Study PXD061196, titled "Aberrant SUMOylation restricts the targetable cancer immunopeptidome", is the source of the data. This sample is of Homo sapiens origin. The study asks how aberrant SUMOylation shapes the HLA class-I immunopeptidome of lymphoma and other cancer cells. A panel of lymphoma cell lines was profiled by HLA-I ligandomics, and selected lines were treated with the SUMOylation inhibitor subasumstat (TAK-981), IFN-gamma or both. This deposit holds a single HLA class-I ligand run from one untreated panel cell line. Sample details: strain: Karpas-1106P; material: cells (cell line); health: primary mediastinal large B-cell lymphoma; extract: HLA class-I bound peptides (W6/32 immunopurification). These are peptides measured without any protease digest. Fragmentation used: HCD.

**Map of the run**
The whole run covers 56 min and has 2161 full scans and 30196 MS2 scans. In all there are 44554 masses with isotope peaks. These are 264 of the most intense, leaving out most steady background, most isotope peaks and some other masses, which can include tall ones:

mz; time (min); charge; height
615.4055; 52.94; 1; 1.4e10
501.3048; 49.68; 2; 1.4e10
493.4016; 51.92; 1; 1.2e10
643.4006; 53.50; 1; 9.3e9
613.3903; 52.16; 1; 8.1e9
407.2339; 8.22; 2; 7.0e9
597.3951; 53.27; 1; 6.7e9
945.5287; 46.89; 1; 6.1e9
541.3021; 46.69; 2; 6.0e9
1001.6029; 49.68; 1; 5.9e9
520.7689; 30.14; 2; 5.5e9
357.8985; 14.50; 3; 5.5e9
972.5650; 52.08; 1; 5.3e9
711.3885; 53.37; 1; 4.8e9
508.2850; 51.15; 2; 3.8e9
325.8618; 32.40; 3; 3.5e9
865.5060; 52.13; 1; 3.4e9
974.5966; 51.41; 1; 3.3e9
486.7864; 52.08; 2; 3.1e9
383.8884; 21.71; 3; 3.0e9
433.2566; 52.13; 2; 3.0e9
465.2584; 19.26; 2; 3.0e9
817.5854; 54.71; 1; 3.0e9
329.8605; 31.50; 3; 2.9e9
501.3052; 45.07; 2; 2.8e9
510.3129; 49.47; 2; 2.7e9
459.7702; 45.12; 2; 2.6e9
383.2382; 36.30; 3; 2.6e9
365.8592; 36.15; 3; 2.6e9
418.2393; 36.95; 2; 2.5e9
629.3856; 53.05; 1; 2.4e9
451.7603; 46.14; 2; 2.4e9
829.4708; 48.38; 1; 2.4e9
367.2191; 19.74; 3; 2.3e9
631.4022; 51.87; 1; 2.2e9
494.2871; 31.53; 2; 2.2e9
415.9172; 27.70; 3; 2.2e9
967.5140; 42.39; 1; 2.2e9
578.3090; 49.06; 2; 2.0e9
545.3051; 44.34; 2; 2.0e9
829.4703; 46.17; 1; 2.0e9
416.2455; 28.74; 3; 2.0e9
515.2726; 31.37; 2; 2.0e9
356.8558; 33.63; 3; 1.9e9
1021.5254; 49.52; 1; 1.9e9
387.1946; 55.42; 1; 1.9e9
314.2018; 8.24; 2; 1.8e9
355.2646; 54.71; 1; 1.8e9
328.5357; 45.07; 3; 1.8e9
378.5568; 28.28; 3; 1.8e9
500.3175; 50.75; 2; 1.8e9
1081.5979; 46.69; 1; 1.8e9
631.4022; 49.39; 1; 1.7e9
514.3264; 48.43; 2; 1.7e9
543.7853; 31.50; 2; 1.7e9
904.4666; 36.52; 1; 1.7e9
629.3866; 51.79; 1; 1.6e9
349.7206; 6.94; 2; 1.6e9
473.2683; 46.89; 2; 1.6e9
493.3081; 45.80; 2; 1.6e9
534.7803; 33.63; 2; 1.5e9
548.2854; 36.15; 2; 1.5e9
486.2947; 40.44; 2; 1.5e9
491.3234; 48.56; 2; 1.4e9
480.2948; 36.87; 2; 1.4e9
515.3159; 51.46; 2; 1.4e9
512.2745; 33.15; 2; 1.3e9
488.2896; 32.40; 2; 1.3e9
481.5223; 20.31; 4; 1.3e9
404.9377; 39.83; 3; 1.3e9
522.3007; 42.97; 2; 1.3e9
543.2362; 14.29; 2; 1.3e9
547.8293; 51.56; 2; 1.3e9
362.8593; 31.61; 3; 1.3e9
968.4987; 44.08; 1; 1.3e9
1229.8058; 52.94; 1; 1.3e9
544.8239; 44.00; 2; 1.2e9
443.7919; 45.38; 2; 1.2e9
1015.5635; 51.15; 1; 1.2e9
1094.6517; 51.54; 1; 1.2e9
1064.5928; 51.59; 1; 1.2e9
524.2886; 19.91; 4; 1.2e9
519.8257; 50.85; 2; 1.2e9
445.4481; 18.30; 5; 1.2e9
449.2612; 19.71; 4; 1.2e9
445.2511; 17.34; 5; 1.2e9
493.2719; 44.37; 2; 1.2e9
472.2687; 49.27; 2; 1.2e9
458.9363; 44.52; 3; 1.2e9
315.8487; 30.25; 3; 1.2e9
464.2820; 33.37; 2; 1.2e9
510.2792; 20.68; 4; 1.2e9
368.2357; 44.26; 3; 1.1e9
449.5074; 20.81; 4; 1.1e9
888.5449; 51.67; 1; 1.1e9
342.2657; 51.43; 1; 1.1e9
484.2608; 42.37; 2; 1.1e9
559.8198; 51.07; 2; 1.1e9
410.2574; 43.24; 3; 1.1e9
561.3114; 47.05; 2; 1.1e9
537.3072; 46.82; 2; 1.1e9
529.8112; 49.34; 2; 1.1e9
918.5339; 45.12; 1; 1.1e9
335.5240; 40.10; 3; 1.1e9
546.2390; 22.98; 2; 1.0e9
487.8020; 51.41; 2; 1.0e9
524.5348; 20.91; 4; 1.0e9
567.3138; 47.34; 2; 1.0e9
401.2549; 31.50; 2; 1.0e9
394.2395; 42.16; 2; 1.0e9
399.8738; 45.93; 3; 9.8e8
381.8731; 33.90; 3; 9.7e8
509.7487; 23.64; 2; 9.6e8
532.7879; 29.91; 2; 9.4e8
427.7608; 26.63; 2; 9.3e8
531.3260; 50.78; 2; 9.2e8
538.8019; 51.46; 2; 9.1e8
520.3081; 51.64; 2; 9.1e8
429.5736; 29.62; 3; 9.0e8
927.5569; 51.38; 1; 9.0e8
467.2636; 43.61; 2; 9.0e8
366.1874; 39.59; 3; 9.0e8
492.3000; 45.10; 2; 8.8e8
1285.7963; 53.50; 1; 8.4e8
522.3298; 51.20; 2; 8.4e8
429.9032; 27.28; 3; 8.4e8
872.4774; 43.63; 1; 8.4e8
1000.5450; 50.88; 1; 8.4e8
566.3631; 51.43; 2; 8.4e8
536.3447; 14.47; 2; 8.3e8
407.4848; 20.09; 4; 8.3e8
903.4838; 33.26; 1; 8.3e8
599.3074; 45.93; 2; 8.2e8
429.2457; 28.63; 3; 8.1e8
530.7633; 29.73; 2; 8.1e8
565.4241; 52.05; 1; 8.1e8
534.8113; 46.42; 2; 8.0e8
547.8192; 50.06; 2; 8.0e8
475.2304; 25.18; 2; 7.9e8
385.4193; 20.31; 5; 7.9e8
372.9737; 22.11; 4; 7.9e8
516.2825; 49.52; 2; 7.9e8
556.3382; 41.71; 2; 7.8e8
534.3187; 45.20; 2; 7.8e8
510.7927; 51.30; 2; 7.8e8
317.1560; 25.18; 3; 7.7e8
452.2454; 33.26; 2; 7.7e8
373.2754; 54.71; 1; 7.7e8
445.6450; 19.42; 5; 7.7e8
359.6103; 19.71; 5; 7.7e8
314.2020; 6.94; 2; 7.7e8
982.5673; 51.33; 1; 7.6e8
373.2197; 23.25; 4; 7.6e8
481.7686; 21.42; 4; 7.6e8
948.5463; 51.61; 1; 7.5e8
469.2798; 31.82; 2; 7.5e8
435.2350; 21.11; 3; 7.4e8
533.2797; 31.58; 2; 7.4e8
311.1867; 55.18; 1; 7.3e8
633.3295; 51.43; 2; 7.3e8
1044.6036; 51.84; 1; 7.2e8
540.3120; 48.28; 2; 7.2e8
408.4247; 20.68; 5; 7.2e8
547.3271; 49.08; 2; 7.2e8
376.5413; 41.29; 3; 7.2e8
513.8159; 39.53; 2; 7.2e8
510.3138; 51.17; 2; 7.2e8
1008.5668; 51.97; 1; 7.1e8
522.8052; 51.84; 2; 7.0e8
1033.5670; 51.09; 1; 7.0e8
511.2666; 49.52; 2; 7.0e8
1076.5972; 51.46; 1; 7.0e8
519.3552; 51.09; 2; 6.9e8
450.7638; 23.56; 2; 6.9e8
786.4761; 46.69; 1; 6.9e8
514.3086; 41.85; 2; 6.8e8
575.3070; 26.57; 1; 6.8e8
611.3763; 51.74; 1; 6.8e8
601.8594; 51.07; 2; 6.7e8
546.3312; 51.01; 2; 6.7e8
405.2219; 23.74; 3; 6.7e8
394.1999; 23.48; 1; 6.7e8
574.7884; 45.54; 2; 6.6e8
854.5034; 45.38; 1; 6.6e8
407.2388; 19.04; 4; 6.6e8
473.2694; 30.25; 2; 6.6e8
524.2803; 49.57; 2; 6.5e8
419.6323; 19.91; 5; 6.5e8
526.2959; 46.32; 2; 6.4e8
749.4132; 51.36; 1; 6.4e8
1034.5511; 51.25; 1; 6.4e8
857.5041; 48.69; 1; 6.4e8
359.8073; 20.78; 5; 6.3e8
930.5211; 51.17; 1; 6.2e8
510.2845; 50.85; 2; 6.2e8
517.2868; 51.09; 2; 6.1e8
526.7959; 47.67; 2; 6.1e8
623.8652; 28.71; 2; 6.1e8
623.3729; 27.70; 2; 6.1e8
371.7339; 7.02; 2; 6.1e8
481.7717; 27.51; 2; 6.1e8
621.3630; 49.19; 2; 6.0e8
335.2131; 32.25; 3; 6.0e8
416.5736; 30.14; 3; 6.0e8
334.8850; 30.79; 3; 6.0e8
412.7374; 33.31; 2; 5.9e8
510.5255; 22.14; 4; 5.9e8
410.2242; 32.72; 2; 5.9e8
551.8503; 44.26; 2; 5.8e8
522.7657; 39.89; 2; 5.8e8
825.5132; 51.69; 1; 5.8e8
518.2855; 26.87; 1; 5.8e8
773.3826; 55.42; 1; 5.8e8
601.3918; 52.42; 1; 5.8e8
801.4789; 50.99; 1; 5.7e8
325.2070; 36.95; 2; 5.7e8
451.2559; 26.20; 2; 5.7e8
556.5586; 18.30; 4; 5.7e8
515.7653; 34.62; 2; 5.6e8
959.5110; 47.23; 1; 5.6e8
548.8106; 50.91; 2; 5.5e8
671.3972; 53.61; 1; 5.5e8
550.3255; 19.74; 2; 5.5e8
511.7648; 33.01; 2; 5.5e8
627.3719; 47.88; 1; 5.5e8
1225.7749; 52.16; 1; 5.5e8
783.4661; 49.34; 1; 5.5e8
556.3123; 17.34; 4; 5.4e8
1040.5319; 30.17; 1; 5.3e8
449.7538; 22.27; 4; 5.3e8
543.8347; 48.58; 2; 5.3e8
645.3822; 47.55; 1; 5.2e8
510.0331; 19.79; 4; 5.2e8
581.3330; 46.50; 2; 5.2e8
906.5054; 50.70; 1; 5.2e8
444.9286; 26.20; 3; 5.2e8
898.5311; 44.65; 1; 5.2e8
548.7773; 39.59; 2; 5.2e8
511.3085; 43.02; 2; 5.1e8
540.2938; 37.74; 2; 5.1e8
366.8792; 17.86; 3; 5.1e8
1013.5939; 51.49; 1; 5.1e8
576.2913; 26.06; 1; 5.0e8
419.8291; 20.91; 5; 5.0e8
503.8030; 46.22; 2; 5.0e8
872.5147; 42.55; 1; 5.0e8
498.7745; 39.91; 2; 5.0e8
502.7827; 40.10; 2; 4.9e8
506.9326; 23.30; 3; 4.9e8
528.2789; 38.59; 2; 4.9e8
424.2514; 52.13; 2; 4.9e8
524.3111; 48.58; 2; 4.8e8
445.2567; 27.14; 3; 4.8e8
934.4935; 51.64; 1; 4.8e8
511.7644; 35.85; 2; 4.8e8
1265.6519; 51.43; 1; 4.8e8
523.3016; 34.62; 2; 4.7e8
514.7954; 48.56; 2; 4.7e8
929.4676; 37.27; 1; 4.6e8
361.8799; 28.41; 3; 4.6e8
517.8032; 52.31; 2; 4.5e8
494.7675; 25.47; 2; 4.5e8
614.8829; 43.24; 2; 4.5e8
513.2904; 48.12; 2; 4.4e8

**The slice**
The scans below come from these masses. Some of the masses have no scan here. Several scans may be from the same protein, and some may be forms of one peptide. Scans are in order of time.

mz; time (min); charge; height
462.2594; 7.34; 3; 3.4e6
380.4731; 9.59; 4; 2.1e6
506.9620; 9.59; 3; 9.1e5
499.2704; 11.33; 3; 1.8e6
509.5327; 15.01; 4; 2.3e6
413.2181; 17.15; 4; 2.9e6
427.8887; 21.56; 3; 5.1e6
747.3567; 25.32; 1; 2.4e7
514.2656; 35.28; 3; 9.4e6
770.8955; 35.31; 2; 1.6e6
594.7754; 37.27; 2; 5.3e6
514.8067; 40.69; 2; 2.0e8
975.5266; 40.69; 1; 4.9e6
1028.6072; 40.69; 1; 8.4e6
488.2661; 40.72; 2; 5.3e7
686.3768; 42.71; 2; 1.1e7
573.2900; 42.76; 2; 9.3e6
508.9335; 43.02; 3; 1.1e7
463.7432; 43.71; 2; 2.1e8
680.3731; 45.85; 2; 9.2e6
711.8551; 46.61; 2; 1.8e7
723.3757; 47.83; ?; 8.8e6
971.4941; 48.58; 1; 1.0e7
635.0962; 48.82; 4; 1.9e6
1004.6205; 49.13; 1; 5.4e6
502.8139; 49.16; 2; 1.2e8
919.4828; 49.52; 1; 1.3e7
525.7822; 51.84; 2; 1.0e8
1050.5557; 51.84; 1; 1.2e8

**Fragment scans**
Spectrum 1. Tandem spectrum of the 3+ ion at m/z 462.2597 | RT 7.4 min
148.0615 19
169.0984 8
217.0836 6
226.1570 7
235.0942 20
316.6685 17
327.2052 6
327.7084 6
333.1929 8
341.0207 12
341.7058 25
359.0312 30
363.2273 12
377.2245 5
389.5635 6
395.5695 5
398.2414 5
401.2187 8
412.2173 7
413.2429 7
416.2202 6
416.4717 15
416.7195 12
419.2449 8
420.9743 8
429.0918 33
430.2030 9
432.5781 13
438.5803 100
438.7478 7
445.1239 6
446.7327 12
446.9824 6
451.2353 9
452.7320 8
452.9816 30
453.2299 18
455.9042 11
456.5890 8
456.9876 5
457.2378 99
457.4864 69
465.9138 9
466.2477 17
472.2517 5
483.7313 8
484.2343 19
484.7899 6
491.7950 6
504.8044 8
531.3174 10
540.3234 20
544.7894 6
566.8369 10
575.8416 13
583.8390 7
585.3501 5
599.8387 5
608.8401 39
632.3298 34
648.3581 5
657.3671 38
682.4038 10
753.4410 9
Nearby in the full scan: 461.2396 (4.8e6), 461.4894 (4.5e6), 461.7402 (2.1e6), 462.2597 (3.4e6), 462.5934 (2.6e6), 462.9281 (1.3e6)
Fragment ions: 148.0615 [y1], 235.0942 [y2], 632.3298 [y6], 316.6685 [y6++], 416.2202 [y8++], 544.7894 [y10++], 608.8401 [y11++], 657.3671 [y12++], 438.5803 [y12+++], 169.0984 [b2], 682.4038 [b6], 341.7058 [b6++], 753.4410 [b7], 377.2245 [b7++], 540.3234 [b10++], 575.8416 [b11++], 217.0836 [y2-H2O], 599.8387 [y11-H2O++], 648.3581 [y12-H2O++], 333.1929 [b6-NH3++], 531.3174 [b10-H2O++], 566.8369 [b11-H2O++], 456.5890 [prec-NH3+++], 327.2052 [int(PTK)], 398.2414 [int(APTK)]
Peptide: APKRTQAPTKASE
Match confidence: secure, 99%
Protein: Large ribosomal subunit protein eL29 (RPL29, P47914)

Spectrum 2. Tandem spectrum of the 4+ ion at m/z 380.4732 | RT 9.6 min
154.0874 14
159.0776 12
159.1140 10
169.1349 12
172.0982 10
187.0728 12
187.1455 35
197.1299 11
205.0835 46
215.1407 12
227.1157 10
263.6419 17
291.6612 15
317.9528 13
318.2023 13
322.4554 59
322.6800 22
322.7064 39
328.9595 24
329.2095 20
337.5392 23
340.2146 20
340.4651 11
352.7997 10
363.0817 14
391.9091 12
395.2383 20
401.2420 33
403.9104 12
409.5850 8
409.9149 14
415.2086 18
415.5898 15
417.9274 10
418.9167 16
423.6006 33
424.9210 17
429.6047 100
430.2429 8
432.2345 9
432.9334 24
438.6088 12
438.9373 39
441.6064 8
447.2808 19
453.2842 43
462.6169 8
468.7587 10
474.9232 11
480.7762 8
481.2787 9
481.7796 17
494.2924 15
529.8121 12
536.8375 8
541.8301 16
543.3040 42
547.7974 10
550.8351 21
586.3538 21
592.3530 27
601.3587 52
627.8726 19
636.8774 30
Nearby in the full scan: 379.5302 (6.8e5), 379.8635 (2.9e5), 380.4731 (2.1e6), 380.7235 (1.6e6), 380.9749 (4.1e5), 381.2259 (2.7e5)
Fragment ions: 205.0835 [y2], 415.2086 [b4], 543.3040 [b5], 322.6800 [b6++], 430.2429 [b8++], 494.2924 [b9++], 550.8351 [b10++], 601.3587 [b11++], 401.2420 [b11+++], 438.9373 [b12+++], 462.6169 [b13+++], 187.0728 [y2-H2O], 227.1157 [b2-NH3], 263.6419 [b5-NH3++], 541.8301 [b10-H2O++], 592.3530 [b11-H2O++]
Peptide: SRNGKTSKKITIAD
Match confidence: secure, 99%
Protein: Peptidyl-prolyl cis-trans isomerase A (PPIA, P62937)

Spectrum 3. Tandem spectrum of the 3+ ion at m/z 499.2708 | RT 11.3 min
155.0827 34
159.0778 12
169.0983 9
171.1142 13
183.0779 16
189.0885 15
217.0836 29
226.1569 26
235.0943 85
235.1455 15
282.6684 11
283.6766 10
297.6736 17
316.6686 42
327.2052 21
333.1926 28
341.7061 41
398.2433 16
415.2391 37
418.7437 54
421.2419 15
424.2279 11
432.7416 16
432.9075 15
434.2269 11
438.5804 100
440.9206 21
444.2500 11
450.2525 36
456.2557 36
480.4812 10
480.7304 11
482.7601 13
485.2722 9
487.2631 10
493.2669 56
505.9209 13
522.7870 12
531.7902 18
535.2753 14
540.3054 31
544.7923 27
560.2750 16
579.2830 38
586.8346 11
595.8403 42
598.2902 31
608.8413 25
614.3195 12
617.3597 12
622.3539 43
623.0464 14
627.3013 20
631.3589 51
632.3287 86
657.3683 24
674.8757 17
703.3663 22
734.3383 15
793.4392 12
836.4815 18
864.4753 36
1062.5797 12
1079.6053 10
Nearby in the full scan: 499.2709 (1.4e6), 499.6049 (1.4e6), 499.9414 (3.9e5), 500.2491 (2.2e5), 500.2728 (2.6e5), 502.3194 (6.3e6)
Relative to scan 1, the neutral mass is about 111.03 Da heavier. The peaks in common include scan 1's y2, y6, y6++, y10++, y11++, y12++ and y12+++. Moved by the same mass, divided by the ion's charge: scan 1's b6 to 793.4392 (b7 here), b7 to 864.4753 (b8 here), b7++ to 432.7416 (b8++ here), b10++ to 595.8403 (b11++ here), b11++ to 631.3589 (b12++ here).
Fragment ions: 235.0943 [y2], 434.2269 [y4], 535.2753 [y5], 632.3287 [y6], 316.6686 [y6++], 703.3663 [y7], 544.7923 [y10++], 608.8413 [y11++], 657.3683 [y12++], 438.5804 [y12+++], 183.0779 [b2], 282.6684 [b5++], 333.1926 [b6++], 793.4392 [b7], 864.4753 [b8], 432.7416 [b8++], 1062.5797 [b10], 531.7902 [b10++], 595.8403 [b11++], 631.3589 [b12++], 674.8757 [b13++], 217.0836 [y2-H2O], 614.3195 [y6-H2O], 424.2279 [b8-NH3++], 522.7870 [b10-H2O++], 586.8346 [b11-H2O++], 622.3539 [b12-H2O++], 155.0827 [a2], 836.4815 [a8], 493.2669 [prec-H2O+++], 159.0778 [int(AS)], 169.0983 [int(AP)], 226.1569 [int(PK)], 327.2052 [int(PTK)], 398.2433 [int(APTK)], 485.2722 [int(PTKAS)]
Peptide: (pyro)-QAPKRTQAPTKASE
Match confidence: secure, 99%
Protein: Large ribosomal subunit protein eL29 (RPL29, P47914)

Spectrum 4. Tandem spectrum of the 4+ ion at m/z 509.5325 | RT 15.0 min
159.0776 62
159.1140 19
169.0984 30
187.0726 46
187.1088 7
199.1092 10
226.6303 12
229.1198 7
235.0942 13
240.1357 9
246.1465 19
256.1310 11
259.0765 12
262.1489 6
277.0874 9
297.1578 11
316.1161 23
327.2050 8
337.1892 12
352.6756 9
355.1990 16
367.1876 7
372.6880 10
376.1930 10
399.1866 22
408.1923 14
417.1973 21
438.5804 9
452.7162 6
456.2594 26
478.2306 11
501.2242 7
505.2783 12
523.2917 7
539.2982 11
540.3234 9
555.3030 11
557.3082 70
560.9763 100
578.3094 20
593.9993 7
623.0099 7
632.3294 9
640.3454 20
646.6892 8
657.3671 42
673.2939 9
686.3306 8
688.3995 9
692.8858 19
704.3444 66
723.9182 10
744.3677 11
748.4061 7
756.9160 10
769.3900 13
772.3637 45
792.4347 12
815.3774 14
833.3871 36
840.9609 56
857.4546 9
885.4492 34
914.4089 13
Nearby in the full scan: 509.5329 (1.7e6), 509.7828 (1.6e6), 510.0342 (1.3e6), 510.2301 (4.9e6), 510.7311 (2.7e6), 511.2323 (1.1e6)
Against scan 1, the neutral mass is about 650.34 Da heavier. The peaks in common include that scan's y2, y6, y12++ and y12+++.
Fragment ions: 235.0942 [y2], 632.3294 [y6], 657.3671 [y12++], 438.5804 [y12+++], 692.8858 [y13++], 756.9160 [y14++], 792.4347 [y15++], 840.9609 [y16++], 560.9763 [y16+++], 593.9993 [y17+++], 623.0099 [y18+++], 646.6892 [y19+++], 169.0984 [b2], 256.1310 [b3], 355.1990 [b4], 523.2917 [b6], 417.1973 [y4-NH3], 748.4061 [y14-NH3++], 337.1892 [b4-H2O], 327.2050 [a4], 505.2783 [prec-NH3++++], 297.1578 [int(PAQ)]
Peptide: PASVPAQAPKRTQAPTKASE
Match confidence: secure, 99%
Protein: Large ribosomal subunit protein eL29 (RPL29, P47914)

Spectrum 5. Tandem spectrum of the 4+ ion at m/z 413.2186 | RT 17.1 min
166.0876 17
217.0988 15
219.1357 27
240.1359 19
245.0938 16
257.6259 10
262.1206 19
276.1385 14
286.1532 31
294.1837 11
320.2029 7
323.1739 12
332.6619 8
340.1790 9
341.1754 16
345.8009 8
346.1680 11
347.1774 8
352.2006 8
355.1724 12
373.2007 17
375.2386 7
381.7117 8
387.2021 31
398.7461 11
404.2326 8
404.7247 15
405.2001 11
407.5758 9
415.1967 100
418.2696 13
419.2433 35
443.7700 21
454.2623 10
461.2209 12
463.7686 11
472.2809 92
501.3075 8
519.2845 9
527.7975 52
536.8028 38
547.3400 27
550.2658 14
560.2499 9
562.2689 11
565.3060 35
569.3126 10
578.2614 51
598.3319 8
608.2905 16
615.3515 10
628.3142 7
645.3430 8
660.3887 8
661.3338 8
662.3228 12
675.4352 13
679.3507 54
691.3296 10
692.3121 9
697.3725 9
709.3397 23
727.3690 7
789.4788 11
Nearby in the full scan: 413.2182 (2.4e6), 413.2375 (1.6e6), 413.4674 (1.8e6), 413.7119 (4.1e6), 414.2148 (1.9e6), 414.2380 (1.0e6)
Fragment ions: 166.0876 [y1], 419.2433 [y3], 547.3400 [y4], 675.4352 [y5], 789.4788 [y6], 443.7700 [y7++], 472.2809 [y8++], 536.8028 [y9++], 286.1532 [b2], 415.1967 [b3], 578.2614 [b4], 463.7686 [y8-NH3++], 527.7975 [y9-H2O++], 560.2499 [b4-H2O], 387.2021 [a3], 550.2658 [a4]
Peptide: REEYEGPNKKPRF
Match confidence: secure, 99%
Protein: Splicing factor, proline- and glutamine-rich (SFPQ, P23246)

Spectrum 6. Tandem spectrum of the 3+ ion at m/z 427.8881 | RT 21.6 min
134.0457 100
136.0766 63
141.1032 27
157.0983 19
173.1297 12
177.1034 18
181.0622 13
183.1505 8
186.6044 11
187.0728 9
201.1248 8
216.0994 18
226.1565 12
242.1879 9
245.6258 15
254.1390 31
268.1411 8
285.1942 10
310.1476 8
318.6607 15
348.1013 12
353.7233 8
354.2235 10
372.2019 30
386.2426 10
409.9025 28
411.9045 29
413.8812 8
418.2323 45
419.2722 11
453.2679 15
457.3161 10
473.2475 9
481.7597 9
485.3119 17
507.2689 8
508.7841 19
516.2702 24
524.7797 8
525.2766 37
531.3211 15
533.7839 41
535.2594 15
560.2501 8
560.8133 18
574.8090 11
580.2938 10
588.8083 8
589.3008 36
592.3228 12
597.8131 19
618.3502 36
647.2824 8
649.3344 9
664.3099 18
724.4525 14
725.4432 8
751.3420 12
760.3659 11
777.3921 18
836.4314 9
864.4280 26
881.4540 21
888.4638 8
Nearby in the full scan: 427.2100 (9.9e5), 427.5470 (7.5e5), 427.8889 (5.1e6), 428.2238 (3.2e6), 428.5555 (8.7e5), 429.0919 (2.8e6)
Fragment ions: 134.0457 [y1], 418.2323 [y4], 531.3211 [y5], 618.3502 [y6], 533.7839 [y9++], 597.8131 [y10++], 216.0994 [b2], 372.2019 [b3], 186.6044 [b3++], 664.3099 [b5], 751.3420 [b6], 864.4280 [b7], 525.2766 [b9++], 574.8090 [b10++], 524.7797 [y9-H2O++], 588.8083 [y10-H2O++], 589.3008 [y10-NH3++], 647.2824 [b5-NH3], 516.2702 [b9-H2O++], 836.4314 [a7], 157.0983 [int(GV)], 173.1297 [int(SL-CO)], 201.1248 [int(SL)], 242.1879 [int(LK)], 285.1942 [int(KGV)], 386.2426 [int(SLKG)], 136.0766 [imm(Y)]
Peptide: SQRYESLKGVD
Match confidence: secure, 99%
Protein: Large ribosomal subunit protein eL29 (RPL29, P47914)

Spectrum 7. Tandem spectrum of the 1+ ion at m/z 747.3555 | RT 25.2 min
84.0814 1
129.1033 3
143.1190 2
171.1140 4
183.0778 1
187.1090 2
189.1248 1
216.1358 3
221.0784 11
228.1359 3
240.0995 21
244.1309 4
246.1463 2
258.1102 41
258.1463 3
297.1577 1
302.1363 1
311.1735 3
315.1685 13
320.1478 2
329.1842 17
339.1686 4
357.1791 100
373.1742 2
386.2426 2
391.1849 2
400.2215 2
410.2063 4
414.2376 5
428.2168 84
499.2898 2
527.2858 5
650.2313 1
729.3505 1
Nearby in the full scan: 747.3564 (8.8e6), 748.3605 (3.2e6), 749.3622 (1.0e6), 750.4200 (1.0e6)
Fragment ions: 221.0784 [y2], 320.1478 [y3], 391.1849 [y4], 258.1102 [b3], 357.1791 [b4], 428.2168 [b5], 527.2858 [b6], 302.1363 [y3-H2O], 373.1742 [y4-H2O], 339.1686 [b4-H2O], 410.2063 [b5-H2O], 329.1842 [a4], 400.2215 [a5], 499.2898 [a6], 729.3505 [prec-H2O], 143.1190 [int(VA-CO)], 171.1140 [int(VA)], 187.1090 [int(VS)], 228.1359 [int(GVA)], 244.1309 [int(SGV)], 258.1463 [int(AVS)], 315.1685 [int(SGVA)]
Peptide: (ac)-ASGVAVSD
Match confidence: probable, 90%
Protein: Cofilin-1 (CFL1, P23528)

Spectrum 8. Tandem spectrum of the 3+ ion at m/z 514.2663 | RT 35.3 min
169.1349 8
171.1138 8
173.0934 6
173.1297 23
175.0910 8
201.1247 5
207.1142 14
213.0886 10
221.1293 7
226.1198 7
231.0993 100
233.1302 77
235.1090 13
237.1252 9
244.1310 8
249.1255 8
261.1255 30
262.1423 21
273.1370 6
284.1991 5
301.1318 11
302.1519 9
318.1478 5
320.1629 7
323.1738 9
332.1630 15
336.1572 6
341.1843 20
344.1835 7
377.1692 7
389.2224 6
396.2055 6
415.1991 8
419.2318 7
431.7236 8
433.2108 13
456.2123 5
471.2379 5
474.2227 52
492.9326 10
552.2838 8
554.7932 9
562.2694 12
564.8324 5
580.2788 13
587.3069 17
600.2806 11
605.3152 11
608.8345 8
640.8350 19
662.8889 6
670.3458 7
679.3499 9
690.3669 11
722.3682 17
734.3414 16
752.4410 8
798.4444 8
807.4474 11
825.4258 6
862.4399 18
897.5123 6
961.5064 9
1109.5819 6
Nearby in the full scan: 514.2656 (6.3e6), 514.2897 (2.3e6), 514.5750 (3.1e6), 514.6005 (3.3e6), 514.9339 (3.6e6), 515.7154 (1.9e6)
Fragment ions: 262.1423 [y2], 377.1692 [y3], 474.2227 [y4], 587.3069 [y5], 734.3414 [y6], 862.4399 [y7], 431.7236 [y7++], 961.5064 [y8], 554.7932 [y9++], 605.3152 [y10++], 640.8350 [y11++], 722.3682 [y12++], 261.1255 [b2], 332.1630 [b3], 433.2108 [b4], 580.2788 [b5], 679.3499 [b6], 807.4474 [b7], 244.1310 [y2-H2O], 456.2123 [y4-H2O], 670.3458 [y6-CH4SO], 798.4444 [y7-CH4SO], 897.5123 [y8-CH4SO], 608.8345 [y11-CH4SO++], 690.3669 [y12-CH4SO++], 415.1991 [b4-H2O], 562.2694 [b5-H2O], 233.1302 [a2], 552.2838 [a5], 492.9326 [prec-CH4SO+++], 173.0934 [int(AT)], 207.1142 [int(YA-CO)], 213.0886 [int(PD)], 221.1293 [int(TF-CO)], 235.1090 [int(YA)], 249.1255 [int(TF)], 302.1519 [int(ATF-H2O)], 318.1478 [int(YAT-H2O)], 320.1629 [int(ATF)], 336.1572 [int(YAT)], 341.1843 [int(PDK)], 389.2224 [int(KM(ox)L)], 419.2318 [int(ATFV)]
Peptide: PYATFVKM(ox)LPDKD
Match confidence: secure, 99%
Protein: Cofilin-1 (CFL1, P23528)

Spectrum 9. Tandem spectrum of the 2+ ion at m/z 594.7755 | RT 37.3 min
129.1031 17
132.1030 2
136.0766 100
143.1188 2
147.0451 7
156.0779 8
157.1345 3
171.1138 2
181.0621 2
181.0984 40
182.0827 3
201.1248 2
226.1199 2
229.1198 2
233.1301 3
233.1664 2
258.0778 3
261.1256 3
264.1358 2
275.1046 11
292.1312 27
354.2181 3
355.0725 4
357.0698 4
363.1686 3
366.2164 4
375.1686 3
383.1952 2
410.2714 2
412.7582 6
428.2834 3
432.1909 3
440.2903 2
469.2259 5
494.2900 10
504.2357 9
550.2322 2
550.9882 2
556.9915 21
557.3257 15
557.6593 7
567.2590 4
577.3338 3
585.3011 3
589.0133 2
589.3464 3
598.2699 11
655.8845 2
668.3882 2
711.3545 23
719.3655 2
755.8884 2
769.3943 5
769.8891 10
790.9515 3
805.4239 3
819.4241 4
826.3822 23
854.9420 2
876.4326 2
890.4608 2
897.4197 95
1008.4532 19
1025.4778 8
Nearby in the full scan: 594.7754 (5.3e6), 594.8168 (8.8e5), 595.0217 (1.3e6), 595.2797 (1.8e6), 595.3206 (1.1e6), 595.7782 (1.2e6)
Fragment ions: 182.0827 [y1], 469.2259 [y3], 598.2699 [y4], 711.3545 [y5], 826.3822 [y6], 897.4197 [y7], 1025.4778 [y8], 292.1312 [b2], 363.1686 [b3], 876.4326 [b7], 504.2357 [b8++], 1008.4532 [y8-NH3], 275.1046 [b2-NH3], 264.1358 [a2], 201.1248 [int(DI-CO)], 229.1198 [int(DI)], 136.0766 [imm(Y)]
Peptide: YQADIERMY
Match confidence: secure, 99%
Protein: Fatty acid CoA ligase Acsl3 (ACSL3, O95573)

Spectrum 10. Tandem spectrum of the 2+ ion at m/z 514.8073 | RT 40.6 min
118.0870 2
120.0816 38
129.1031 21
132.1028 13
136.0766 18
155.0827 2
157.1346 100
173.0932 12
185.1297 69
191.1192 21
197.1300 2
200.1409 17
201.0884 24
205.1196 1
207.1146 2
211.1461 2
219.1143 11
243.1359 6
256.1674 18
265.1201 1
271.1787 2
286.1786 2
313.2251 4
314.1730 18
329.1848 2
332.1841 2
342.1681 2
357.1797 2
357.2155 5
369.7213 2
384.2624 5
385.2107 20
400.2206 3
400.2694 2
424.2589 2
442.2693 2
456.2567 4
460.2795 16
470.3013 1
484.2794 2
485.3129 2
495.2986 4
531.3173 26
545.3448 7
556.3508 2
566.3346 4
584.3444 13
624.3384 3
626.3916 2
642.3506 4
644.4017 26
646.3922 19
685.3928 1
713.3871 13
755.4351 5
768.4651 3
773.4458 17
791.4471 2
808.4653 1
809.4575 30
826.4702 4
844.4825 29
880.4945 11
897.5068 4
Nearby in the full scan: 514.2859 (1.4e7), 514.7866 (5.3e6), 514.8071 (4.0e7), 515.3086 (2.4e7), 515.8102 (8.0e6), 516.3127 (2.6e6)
Fragment ions: 132.1028 [y1], 332.1841 [y3], 460.2795 [y4], 531.3173 [y5], 644.4017 [y6], 773.4458 [y7], 844.4825 [y8], 185.1297 [b2], 256.1674 [b3], 385.2107 [b4], 768.4651 [b8], 897.5068 [b9], 243.1359 [y2-H2O], 314.1730 [y3-H2O], 442.2693 [y4-H2O], 626.3916 [y6-H2O], 755.4351 [y7-H2O], 826.4702 [y8-H2O], 157.1346 [a2], 357.2155 [a4], 173.0932 [int(AE-CO)], 200.1409 [int(AK)], 201.0884 [int(AE)], 271.1787 [int(AKA)], 313.2251 [int(IAK)], 329.1848 [int(KAE)], 384.2624 [int(IAKA)], 400.2206 [int(AKAE)]
Peptide: ALAEIAKAEL
Match confidence: secure, 99%
Protein: Splicing factor, proline- and glutamine-rich (SFPQ, P23246)

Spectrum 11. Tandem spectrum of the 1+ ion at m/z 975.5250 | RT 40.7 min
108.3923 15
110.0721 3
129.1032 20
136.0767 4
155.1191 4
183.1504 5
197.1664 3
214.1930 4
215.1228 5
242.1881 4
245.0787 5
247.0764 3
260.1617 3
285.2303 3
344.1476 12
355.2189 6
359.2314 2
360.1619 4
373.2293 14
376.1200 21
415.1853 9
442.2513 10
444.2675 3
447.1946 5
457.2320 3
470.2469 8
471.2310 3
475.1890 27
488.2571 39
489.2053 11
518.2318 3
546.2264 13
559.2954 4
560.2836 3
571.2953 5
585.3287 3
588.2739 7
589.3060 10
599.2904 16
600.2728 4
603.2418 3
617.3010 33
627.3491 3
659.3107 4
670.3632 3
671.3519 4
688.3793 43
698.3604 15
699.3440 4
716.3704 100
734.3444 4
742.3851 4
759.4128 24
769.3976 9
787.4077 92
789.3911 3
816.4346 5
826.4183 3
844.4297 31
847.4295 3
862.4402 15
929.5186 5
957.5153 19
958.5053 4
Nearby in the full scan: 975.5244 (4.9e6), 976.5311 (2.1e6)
Fragment ions: 260.1617 [y3], 359.2314 [y4], 734.3444 [y7], 847.4295 [y8], 242.1881 [b2], 373.2293 [b3], 488.2571 [b4], 617.3010 [b5], 716.3704 [b6], 787.4077 [b7], 844.4297 [b8], 470.2469 [b4-H2O], 471.2310 [b4-NH3], 599.2904 [b5-H2O], 600.2728 [b5-NH3], 698.3604 [b6-H2O], 699.3440 [b6-NH3], 769.3976 [b7-H2O], 826.4183 [b8-H2O], 214.1930 [a2], 589.3060 [a5], 688.3793 [a6], 759.4128 [a7], 816.4346 [a8], 957.5153 [prec-H2O], 958.5053 [prec-NH3], 245.0787 [int(DE)], 247.0764 [int(MD)], 344.1476 [int(DEV)], 360.1619 [int(LMD)], 376.1200 [int(MDE)], 415.1853 [int(DEVA)], 475.1890 [int(MDEV)], 489.2053 [int(LMDE)]
Peptide: KLMDEVAGI
Match confidence: secure, 99%
Protein: Cytosolic acyl coenzyme A thioester hydrolase (ACOT7, O00154)

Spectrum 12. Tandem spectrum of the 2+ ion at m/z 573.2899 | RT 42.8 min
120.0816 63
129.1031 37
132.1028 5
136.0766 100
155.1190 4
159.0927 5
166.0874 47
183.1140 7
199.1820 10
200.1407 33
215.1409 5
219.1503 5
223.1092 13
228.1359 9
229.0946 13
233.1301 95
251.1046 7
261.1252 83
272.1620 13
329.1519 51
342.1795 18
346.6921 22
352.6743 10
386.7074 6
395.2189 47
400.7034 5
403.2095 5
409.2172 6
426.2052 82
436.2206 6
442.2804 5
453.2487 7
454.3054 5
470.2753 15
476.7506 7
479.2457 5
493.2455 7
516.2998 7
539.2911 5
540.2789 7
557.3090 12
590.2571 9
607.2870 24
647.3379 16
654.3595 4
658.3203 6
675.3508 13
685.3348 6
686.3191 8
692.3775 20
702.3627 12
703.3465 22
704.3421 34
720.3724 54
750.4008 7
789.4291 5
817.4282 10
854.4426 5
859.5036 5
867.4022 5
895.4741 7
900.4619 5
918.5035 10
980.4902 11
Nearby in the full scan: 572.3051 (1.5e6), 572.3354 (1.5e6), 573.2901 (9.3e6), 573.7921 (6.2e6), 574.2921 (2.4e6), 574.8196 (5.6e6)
Fragment ions: 166.0874 [y1], 329.1519 [y2], 426.2052 [y3], 539.2911 [y4], 895.4741 [y7], 251.1046 [b2], 493.2455 [b4], 607.2870 [b5], 720.3724 [b6], 817.4282 [b7], 409.2172 [b7++], 980.4902 [b8], 590.2571 [b5-NH3], 702.3627 [b6-H2O], 703.3465 [b6-NH3], 400.7034 [b7-NH3++], 223.1092 [a2], 692.3775 [a6], 789.4291 [a7], 200.1407 [int(NI-CO)], 228.1359 [int(NI)], 229.0946 [int(NN)], 233.1301 [int(PY-CO)], 261.1252 [int(PY)], 342.1795 [int(NNI)], 470.2753 [int(KNNI)], 120.0816 [imm(F)], 136.0766 [imm(Y)]
Peptide: YSKNNIPYF
Match confidence: secure, 99%
Protein: Ras-related protein Rab-7a (RAB7A, P51149)

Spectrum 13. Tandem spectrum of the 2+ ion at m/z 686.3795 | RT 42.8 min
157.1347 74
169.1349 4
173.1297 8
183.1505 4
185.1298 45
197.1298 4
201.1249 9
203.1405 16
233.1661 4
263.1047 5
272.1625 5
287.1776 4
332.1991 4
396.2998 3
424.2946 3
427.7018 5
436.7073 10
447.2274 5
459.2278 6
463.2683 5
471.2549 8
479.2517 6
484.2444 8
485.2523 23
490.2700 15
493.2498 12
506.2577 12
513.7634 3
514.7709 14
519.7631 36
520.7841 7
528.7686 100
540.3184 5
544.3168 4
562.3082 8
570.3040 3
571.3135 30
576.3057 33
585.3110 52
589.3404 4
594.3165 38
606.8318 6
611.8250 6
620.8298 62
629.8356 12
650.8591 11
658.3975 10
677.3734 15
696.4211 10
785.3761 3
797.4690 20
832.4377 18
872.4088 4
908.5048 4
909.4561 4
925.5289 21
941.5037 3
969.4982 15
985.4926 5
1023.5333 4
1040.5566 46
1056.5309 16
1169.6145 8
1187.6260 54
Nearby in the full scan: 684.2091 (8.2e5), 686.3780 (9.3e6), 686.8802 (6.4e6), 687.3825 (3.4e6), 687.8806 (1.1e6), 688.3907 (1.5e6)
Fragment ions: 203.1405 [y2], 540.3184 [y5], 696.4211 [y6], 797.4690 [y7], 925.5289 [y8], 463.2683 [y8++], 1040.5566 [y9], 520.7841 [y9++], 1187.6260 [y10], 594.3165 [y10++], 650.8591 [y11++], 185.1298 [b2], 332.1991 [b3], 447.2274 [b4], 832.4377 [b7], 969.4982 [b8], 485.2523 [b8++], 1056.5309 [b9], 528.7686 [b9++], 1169.6145 [b10], 585.3110 [b10++], 620.8298 [b11++], 908.5048 [y8-NH3], 1023.5333 [y9-NH3], 519.7631 [b9-H2O++], 576.3057 [b10-H2O++], 611.8250 [b11-H2O++], 157.1347 [a2], 941.5037 [a8], 677.3734 [prec-H2O++], 173.1297 [int(SL-CO)], 201.1249 [int(SL)], 263.1047 [int(FD)], 272.1625 [int(SLA)]
Peptide: ALFDQTRHSLAL
Match confidence: secure, 99%
Protein: Nucleoporin NUP188 (NUP188, Q5SRE5)

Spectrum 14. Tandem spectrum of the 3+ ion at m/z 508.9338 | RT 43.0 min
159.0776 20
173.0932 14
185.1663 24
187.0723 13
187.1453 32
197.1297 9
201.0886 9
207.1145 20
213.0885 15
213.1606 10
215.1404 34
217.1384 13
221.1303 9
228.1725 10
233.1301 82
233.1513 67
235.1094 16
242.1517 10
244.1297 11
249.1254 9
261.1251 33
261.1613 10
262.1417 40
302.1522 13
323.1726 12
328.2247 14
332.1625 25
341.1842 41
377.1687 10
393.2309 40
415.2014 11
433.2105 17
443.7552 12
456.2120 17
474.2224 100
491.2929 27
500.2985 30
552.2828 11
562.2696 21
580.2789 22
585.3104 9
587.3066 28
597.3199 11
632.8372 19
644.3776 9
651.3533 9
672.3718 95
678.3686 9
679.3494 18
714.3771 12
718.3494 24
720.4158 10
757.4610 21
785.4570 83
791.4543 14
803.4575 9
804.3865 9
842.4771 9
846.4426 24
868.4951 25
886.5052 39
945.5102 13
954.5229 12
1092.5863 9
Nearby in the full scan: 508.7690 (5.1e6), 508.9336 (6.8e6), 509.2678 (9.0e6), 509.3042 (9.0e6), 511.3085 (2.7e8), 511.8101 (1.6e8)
Relative to scan 8, the neutral mass is about 16.00 Da lighter. Recurring here: that scan's b3, b4, b5, b6, y2, y3, y4 and y5. Moved by the same mass, divided by the ion's charge: scan 8's y6 to 718.3494, y7 to 846.4426, y8 to 945.5102, y10++ to 597.3199, y11++ to 632.8372.
Fragment ions: 262.1417 [y2], 377.1687 [y3], 474.2224 [y4], 587.3066 [y5], 718.3494 [y6], 846.4426 [y7], 945.5102 [y8], 1092.5863 [y9], 597.3199 [y10++], 632.8372 [y11++], 714.3771 [y12++], 261.1251 [b2], 332.1625 [b3], 433.2105 [b4], 580.2789 [b5], 679.3494 [b6], 244.1297 [y2-H2O], 456.2120 [y4-H2O], 415.2014 [b4-H2O], 562.2696 [b5-H2O], 233.1301 [a2], 552.2828 [a5], 651.3533 [a6], 341.1842 [int(PDK)]
Peptide: PYATFVKMLPDKD
Match confidence: secure, 99%
Protein: Cofilin-1 (CFL1, P23528)

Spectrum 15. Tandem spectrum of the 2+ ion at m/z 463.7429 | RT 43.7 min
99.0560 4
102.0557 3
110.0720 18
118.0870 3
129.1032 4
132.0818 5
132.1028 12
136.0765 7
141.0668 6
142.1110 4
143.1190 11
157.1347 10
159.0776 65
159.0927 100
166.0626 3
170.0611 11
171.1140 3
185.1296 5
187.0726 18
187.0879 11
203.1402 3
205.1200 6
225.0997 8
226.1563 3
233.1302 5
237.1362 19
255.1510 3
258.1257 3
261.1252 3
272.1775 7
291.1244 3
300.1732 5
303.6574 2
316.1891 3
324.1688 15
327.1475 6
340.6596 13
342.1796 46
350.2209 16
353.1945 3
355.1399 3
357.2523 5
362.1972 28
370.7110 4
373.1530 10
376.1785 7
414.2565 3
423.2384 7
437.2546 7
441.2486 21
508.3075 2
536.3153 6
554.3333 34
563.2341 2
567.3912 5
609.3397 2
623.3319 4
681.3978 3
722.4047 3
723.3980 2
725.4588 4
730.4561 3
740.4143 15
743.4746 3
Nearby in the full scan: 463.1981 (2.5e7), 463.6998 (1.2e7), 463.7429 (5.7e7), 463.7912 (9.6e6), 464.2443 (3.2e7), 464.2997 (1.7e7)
Fragment ions: 118.0870 [y1], 205.1200 [y2], 342.1796 [y3], 441.2486 [y4], 554.3333 [y5], 740.4143 [y6], 370.7110 [y6++], 187.0726 [b2], 373.1530 [b3], 324.1688 [y3-H2O], 423.2384 [y4-H2O], 722.4047 [y6-H2O], 355.1399 [b3-H2O], 159.0776 [a2], 225.0997 [int(HS)], 237.1362 [int(VH)], 258.1257 [int(AW)], 272.1775 [int(WL-CO)], 300.1732 [int(WL)], 350.2209 [int(LVH)], 437.2546 [int(LVHS)], 110.0720 [imm(H)], 159.0927 [imm(W)]
Peptide: DAWLVHSV
Match confidence: secure, 99%
Protein: Nuclear factor erythroid 2-related factor 3 (NFE2L3, Q9Y4A8)

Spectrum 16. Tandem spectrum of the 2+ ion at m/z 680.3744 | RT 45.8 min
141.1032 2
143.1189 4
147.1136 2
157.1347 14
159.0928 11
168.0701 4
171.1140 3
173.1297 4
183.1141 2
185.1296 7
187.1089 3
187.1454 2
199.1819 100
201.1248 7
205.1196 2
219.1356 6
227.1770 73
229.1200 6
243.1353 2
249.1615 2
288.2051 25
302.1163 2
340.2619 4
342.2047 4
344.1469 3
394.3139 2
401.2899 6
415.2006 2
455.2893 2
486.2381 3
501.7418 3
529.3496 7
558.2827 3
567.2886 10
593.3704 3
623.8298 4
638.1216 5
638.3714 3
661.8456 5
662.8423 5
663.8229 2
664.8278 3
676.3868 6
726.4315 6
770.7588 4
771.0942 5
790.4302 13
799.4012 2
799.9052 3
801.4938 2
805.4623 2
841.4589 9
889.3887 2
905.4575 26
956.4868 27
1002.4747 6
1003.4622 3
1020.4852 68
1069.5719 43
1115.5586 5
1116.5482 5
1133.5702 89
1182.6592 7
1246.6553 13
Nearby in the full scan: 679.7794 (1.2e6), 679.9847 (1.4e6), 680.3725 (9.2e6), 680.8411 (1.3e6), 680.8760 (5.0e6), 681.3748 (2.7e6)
Fragment ions: 288.2051 [y2], 401.2899 [y3], 529.3496 [y4], 676.3868 [y5], 790.4302 [y6], 905.4575 [y7], 1020.4852 [y8], 1133.5702 [y9], 567.2886 [y9++], 1246.6553 [y10], 623.8298 [y10++], 227.1770 [b2], 340.2619 [b3], 455.2893 [b4], 726.4315 [y6-CH4SO], 841.4589 [y7-CH4SO], 956.4868 [y8-CH4SO], 1002.4747 [y8-H2O], 1003.4622 [y8-NH3], 501.7418 [y8-H2O++], 1069.5719 [y9-CH4SO], 1115.5586 [y9-H2O], 1116.5482 [y9-NH3], 558.2827 [y9-H2O++], 1182.6592 [y10-CH4SO], 199.1819 [a2], 201.1248 [int(LD-CO)], 229.1200 [int(LD)], 342.2047 [int(LLD)], 344.1469 [int(LDD)]
Peptide: ILLDDNM(ox)QIRL
Match confidence: secure, 99%
Protein: Phosphorylase b kinase gamma catalytic chain, liver/testis isoform (PHKG2, P15735)

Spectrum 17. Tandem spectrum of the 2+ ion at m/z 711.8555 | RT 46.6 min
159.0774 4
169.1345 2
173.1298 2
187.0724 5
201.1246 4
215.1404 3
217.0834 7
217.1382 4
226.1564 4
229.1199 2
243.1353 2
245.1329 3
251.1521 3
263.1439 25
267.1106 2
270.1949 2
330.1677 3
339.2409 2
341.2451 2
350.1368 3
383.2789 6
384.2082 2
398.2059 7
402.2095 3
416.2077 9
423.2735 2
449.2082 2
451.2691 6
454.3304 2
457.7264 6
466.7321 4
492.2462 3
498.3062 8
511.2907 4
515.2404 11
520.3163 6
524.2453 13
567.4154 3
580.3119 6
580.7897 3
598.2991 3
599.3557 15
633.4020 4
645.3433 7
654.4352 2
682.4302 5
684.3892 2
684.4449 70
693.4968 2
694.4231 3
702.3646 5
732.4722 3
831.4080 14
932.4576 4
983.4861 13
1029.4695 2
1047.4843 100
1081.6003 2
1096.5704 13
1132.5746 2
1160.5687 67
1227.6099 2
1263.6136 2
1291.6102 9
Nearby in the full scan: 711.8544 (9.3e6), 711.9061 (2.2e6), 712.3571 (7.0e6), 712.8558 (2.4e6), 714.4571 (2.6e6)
Fragment ions: 263.1439 [y2], 270.1949 [b2], 383.2789 [b3], 498.3062 [b4], 645.3433 [b5], 702.3646 [b6], 831.4080 [b7], 416.2077 [b7++], 932.4576 [b8], 466.7321 [b8++], 1047.4843 [b9], 524.2453 [b9++], 1160.5687 [b10], 580.7897 [b10++], 1291.6102 [b11], 245.1329 [y2-H2O], 457.7264 [b8-H2O++], 983.4861 [b9-CH4SO], 1029.4695 [b9-H2O], 515.2404 [b9-H2O++], 1096.5704 [b10-CH4SO], 1227.6099 [b11-CH4SO], 1132.5746 [a10], 1263.6136 [a11], 159.0774 [int(GE-CO)], 187.0724 [int(GE)], 201.1246 [int(LD-CO)], 217.0834 [int(TD)], 229.1199 [int(LD)], 330.1677 [int(TDL)]
Peptide: RLLDM(ox)GETDLML
Match confidence: secure, 99%
Protein: Protein unc-45 homolog A (UNC45A, Q9H3U1)

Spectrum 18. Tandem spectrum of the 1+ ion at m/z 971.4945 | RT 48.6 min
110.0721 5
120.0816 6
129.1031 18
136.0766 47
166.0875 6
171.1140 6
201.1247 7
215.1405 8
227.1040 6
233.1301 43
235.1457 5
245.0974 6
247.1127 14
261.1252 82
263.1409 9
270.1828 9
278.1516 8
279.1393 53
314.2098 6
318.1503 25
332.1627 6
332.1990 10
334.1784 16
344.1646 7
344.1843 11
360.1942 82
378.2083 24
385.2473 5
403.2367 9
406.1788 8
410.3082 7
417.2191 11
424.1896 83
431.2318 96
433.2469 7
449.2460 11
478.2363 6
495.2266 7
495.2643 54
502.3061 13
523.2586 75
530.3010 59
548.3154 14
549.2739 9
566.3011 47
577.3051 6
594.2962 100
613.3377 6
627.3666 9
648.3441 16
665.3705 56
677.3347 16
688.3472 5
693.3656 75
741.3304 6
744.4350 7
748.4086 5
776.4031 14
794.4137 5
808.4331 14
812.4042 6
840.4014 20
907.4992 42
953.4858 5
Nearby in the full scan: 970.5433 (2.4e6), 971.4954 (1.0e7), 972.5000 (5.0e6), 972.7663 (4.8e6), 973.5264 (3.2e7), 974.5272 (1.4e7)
Fragment ions: 279.1393 [y2], 378.2083 [y3], 449.2460 [y4], 548.3154 [y5], 808.4331 [y7], 261.1252 [b2], 424.1896 [b3], 523.2586 [b4], 594.2962 [b5], 693.3656 [b6], 840.4014 [b7], 215.1405 [y2-CH4SO], 314.2098 [y3-CH4SO], 385.2473 [y4-CH4SO], 431.2318 [y4-H2O], 744.4350 [y7-CH4SO], 776.4031 [b7-CH4SO], 233.1301 [a2], 495.2643 [a4], 566.3011 [a5], 665.3705 [a6], 812.4042 [a7], 907.4992 [prec-CH4SO], 953.4858 [prec-H2O], 171.1140 [int(VA)], 235.1457 [int(YV-CO)], 247.1127 [int(VM(ox))], 263.1409 [int(YV)], 270.1828 [int(VAV)], 318.1503 [int(AVM(ox))], 334.1784 [int(YVA)], 360.1942 [int(PYV)], 417.2191 [int(VAVM(ox))], 433.2469 [int(YVAV)], 530.3010 [int(PYVAV)], 677.3347 [int(PYVAVM(ox))], 136.0766 [imm(Y)]
Peptide: YPYVAVM(ox)L
Match confidence: secure, 99%
Protein: COMM domain-containing protein 6 (COMMD6, Q7Z4G1)

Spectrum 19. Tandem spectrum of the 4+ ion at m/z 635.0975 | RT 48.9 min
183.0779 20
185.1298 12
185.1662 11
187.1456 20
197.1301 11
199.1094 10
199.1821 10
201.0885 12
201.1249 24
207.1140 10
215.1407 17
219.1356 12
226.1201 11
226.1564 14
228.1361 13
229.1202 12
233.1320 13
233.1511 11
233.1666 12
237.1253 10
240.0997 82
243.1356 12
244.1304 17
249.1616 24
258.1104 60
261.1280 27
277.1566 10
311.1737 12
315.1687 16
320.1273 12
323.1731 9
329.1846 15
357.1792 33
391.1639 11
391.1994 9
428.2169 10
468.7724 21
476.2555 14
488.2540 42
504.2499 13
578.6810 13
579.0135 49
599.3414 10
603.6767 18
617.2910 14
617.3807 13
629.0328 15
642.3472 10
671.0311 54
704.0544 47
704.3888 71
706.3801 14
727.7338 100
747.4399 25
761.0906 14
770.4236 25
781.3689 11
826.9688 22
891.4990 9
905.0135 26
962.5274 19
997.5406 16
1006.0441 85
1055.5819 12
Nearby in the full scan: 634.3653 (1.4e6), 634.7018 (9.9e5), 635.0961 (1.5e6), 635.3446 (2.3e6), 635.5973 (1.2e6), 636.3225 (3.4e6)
Relative to scan 7, the neutral mass is about 1790.01 Da heavier. Recurring here: scan 7's b3, b4 and b5.
Fragment ions: 468.7724 [y8++], 706.3801 [y12++], 770.4236 [y13++], 826.9688 [y14++], 905.0135 [y16++], 603.6767 [y16+++], 962.5274 [y17++], 1006.0441 [y18++], 671.0311 [y18+++], 1055.5819 [y19++], 704.0544 [y19+++], 727.7338 [y20+++], 201.0885 [b2], 258.1104 [b3], 357.1792 [b4], 428.2169 [b5], 183.0779 [b2-H2O], 240.0997 [b3-H2O], 329.1846 [a4], 226.1201 [int(SGV-H2O)], 228.1361 [int(GVA)], 244.1304 [int(SGV)], 315.1687 [int(SGVA)], 704.3888 [y19+++ 13C]
Peptide: (ac)-ASGVAVSDGVIKVFNDMKVRKSST
Match confidence: probable, 90%
Protein: Cofilin-1 (CFL1, P23528)

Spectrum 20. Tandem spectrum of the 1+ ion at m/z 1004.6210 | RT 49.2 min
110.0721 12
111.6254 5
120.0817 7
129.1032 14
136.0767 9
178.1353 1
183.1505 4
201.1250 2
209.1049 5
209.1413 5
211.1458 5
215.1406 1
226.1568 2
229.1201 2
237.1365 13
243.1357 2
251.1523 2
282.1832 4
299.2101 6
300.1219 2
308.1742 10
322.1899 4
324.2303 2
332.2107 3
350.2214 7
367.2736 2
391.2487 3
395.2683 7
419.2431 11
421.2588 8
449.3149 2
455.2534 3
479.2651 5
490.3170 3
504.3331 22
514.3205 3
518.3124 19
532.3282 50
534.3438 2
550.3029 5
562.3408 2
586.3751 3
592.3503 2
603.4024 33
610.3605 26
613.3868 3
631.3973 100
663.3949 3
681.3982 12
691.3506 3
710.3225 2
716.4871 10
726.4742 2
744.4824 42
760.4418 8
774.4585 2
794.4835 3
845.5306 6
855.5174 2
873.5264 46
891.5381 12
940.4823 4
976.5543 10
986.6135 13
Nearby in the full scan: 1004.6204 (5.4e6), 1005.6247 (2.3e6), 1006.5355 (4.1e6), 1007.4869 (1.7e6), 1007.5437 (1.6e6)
Fragment ions: 610.3605 [y5], 681.3982 [y6], 794.4835 [y7], 891.5381 [y8], 211.1458 [b2], 324.2303 [b3], 395.2683 [b4], 532.3282 [b5], 631.3973 [b6], 744.4824 [b7], 873.5264 [b8], 243.1357 [y2-H2O], 592.3503 [y5-H2O], 514.3205 [b5-H2O], 613.3868 [b6-H2O], 726.4742 [b7-H2O], 855.5174 [b8-H2O], 183.1505 [a2], 367.2736 [a4], 504.3331 [a5], 603.4024 [a6], 716.4871 [a7], 845.5306 [a8], 986.6135 [prec-H2O], 209.1049 [int(AH)], 209.1413 [int(HV-CO)], 237.1365 [int(HV)], 282.1832 [int(PLA)], 308.1742 [int(AHV)], 322.1899 [int(LAH)], 350.2214 [int(HVL)], 419.2431 [int(PLAH)], 421.2588 [int(LAHV)], 479.2651 [int(HVLE)], 518.3124 [int(PLAHV)], 110.0721 [imm(H)]
Peptide: LPLAHVLEL
Match confidence: secure, 99%
Protein: Fatty acid CoA ligase Acsl3 (ACSL3, O95573) (or a close relative)

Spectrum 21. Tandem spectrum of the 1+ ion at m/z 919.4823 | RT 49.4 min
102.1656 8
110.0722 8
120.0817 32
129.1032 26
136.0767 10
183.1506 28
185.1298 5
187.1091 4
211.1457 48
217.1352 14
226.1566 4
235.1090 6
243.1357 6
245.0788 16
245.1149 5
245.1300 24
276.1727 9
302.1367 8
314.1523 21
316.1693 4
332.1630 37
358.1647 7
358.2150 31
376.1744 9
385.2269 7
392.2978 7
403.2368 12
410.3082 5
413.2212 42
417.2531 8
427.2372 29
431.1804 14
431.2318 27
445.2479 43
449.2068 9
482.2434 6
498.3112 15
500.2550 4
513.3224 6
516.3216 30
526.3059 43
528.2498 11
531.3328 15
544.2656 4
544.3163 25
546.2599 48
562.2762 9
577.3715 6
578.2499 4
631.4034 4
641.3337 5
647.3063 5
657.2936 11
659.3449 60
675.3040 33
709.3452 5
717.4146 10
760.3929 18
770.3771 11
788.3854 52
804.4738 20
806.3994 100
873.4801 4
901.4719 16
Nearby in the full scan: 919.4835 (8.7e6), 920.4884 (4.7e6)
Fragment ions: 376.1744 [y3], 562.2762 [y5], 709.3452 [y6], 806.3994 [y7], 211.1457 [b2], 358.2150 [b3], 445.2479 [b4], 544.3163 [b5], 659.3449 [b6], 788.3854 [b7], 243.1357 [y2-H2O], 358.1647 [y3-H2O], 544.2656 [y5-H2O], 427.2372 [b4-H2O], 526.3059 [b5-H2O], 641.3337 [b6-H2O], 770.3771 [b7-H2O], 183.1506 [a2], 417.2531 [a4], 516.3216 [a5], 760.3929 [a7], 901.4719 [prec-H2O], 187.1091 [int(SV)], 217.1352 [int(PF-CO)], 235.1090 [int(FS)], 245.0788 [int(DE)], 245.1300 [int(PF)], 302.1367 [int(SVD)], 314.1523 [int(PFS-H2O)], 332.1630 [int(PFS)], 431.1804 [int(SVDE)], 431.2318 [int(PFSV)], 449.2068 [int(FSVD)], 546.2599 [int(PFSVD)], 675.3040 [int(PFSVDE)], 120.0817 [imm(F)]
Peptide: IPFSVDEI
Match confidence: secure, 99%
Protein: Nuclear factor erythroid 2-related factor 3 (NFE2L3, Q9Y4A8)

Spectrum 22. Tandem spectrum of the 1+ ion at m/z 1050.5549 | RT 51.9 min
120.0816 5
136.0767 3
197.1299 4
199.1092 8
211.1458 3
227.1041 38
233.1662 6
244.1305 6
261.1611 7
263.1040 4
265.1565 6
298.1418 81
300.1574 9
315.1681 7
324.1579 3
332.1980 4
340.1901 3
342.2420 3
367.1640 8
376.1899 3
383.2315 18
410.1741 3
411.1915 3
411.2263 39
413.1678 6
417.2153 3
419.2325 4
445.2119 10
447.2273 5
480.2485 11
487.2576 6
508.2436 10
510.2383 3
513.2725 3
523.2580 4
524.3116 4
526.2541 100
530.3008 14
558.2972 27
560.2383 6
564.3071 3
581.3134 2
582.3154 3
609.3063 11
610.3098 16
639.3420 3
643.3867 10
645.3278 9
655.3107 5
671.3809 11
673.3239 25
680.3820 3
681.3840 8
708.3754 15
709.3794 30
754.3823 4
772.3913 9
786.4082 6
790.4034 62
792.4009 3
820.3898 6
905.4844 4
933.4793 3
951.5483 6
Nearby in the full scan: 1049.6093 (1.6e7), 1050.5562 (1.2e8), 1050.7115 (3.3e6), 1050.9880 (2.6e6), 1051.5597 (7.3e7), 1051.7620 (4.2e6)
Fragment ions: 265.1565 [y2], 564.3071 [y5], 790.4034 [y7], 261.1611 [b2], 487.2576 [b4], 558.2972 [b5], 671.3809 [b6], 786.4082 [b7], 933.4793 [b8], 772.3913 [y7-H2O], 233.1662 [a2], 530.3008 [a5], 643.3867 [a6], 905.4844 [a8], 298.1418 [int(PEA)], 300.1574 [int(ALD)], 340.1901 [int(LPE)], 376.1899 [int(LDF)], 411.2263 [int(LPEA)], 447.2273 [int(ALDF)], 526.2541 [int(PEALD)], 673.3239 [int(PEALDF)], 120.0816 [imm(F)]
Peptide: FLPEALDFV
Match confidence: secure, 99%
Protein: Nucleoporin NUP188 (NUP188, Q5SRE5)

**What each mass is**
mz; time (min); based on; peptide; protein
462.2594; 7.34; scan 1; APKRTQAPTKASE; RPL29
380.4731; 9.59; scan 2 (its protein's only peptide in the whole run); SRNGKTSKKITIAD; PPIA (rests on one peptide)
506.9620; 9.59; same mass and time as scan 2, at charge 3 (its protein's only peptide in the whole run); SRNGKTSKKITIAD; PPIA (rests on one peptide)
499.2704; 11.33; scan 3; (pyro)-QAPKRTQAPTKASE; RPL29
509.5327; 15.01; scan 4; PASVPAQAPKRTQAPTKASE; RPL29
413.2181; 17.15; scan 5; REEYEGPNKKPRF; SFPQ
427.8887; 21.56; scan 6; SQRYESLKGVD; RPL29
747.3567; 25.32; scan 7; (ac)-ASGVAVSD; CFL1
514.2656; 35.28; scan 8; PYATFVKM(ox)LPDKD; CFL1
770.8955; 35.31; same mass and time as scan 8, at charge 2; PYATFVKM(ox)LPDKD; CFL1
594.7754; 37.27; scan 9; YQADIERMY; ACSL3
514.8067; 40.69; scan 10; ALAEIAKAEL; SFPQ
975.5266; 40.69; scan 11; KLMDEVAGI; ACOT7
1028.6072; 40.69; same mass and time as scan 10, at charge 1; ALAEIAKAEL; SFPQ
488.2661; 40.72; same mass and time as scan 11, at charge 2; KLMDEVAGI; ACOT7
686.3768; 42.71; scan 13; ALFDQTRHSLAL; NUP188
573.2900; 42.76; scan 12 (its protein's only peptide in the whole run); YSKNNIPYF; RAB7A (rests on one peptide)
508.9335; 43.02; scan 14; PYATFVKMLPDKD; CFL1
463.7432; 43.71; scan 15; DAWLVHSV; NFE2L3
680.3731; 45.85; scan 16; ILLDDNM(ox)QIRL; PHKG2
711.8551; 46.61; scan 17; RLLDM(ox)GETDLML; UNC45A
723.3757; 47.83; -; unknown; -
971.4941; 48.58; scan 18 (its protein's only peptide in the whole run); YPYVAVM(ox)L; COMMD6 (rests on one peptide)
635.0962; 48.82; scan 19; (ac)-ASGVAVSDGVIKVFNDMKVRKSST; CFL1
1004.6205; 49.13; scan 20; LPLAHVLEL; ACSL3 (or a close relative)
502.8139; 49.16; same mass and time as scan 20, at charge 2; LPLAHVLEL; ACSL3 (or a close relative)
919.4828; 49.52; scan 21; IPFSVDEI; NFE2L3
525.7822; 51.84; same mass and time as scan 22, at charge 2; FLPEALDFV; NUP188
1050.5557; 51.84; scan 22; FLPEALDFV; NUP188

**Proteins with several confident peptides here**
- Scans 1, 3, 4 and 6: 4 peptides of Large ribosomal subunit protein eL29 (RPL29, P47914). These scans cover residues 26-36 and 140-159 of its 159 residues.
- Scans 5 and 10: 2 peptides of Splicing factor, proline- and glutamine-rich (SFPQ, P23246). These scans cover residues 343-352 and 695-707 of its 707 residues.
- Scans 7, 8, 14 and 19: 3 peptides of Cofilin-1 (CFL1, P23528). These scans cover residues 2-25 and 67-79 of its 166 residues.
- Scans 9 and 20: 2 peptides of Fatty acid CoA ligase Acsl3 (ACSL3, O95573). These scans cover residues 328-336 and 709-717 of its 720 residues. 1 of the peptides could also come from a close relative.
- Scans 13 and 22: 2 peptides of Nucleoporin NUP188 (NUP188, Q5SRE5). These scans cover residues 1244-1255 and 1415-1423 of its 1749 residues.
- Scans 15 and 21: 2 peptides of Nuclear factor erythroid 2-related factor 3 (NFE2L3, Q9Y4A8). These scans cover residues 109-116 and 547-554 of its 694 residues.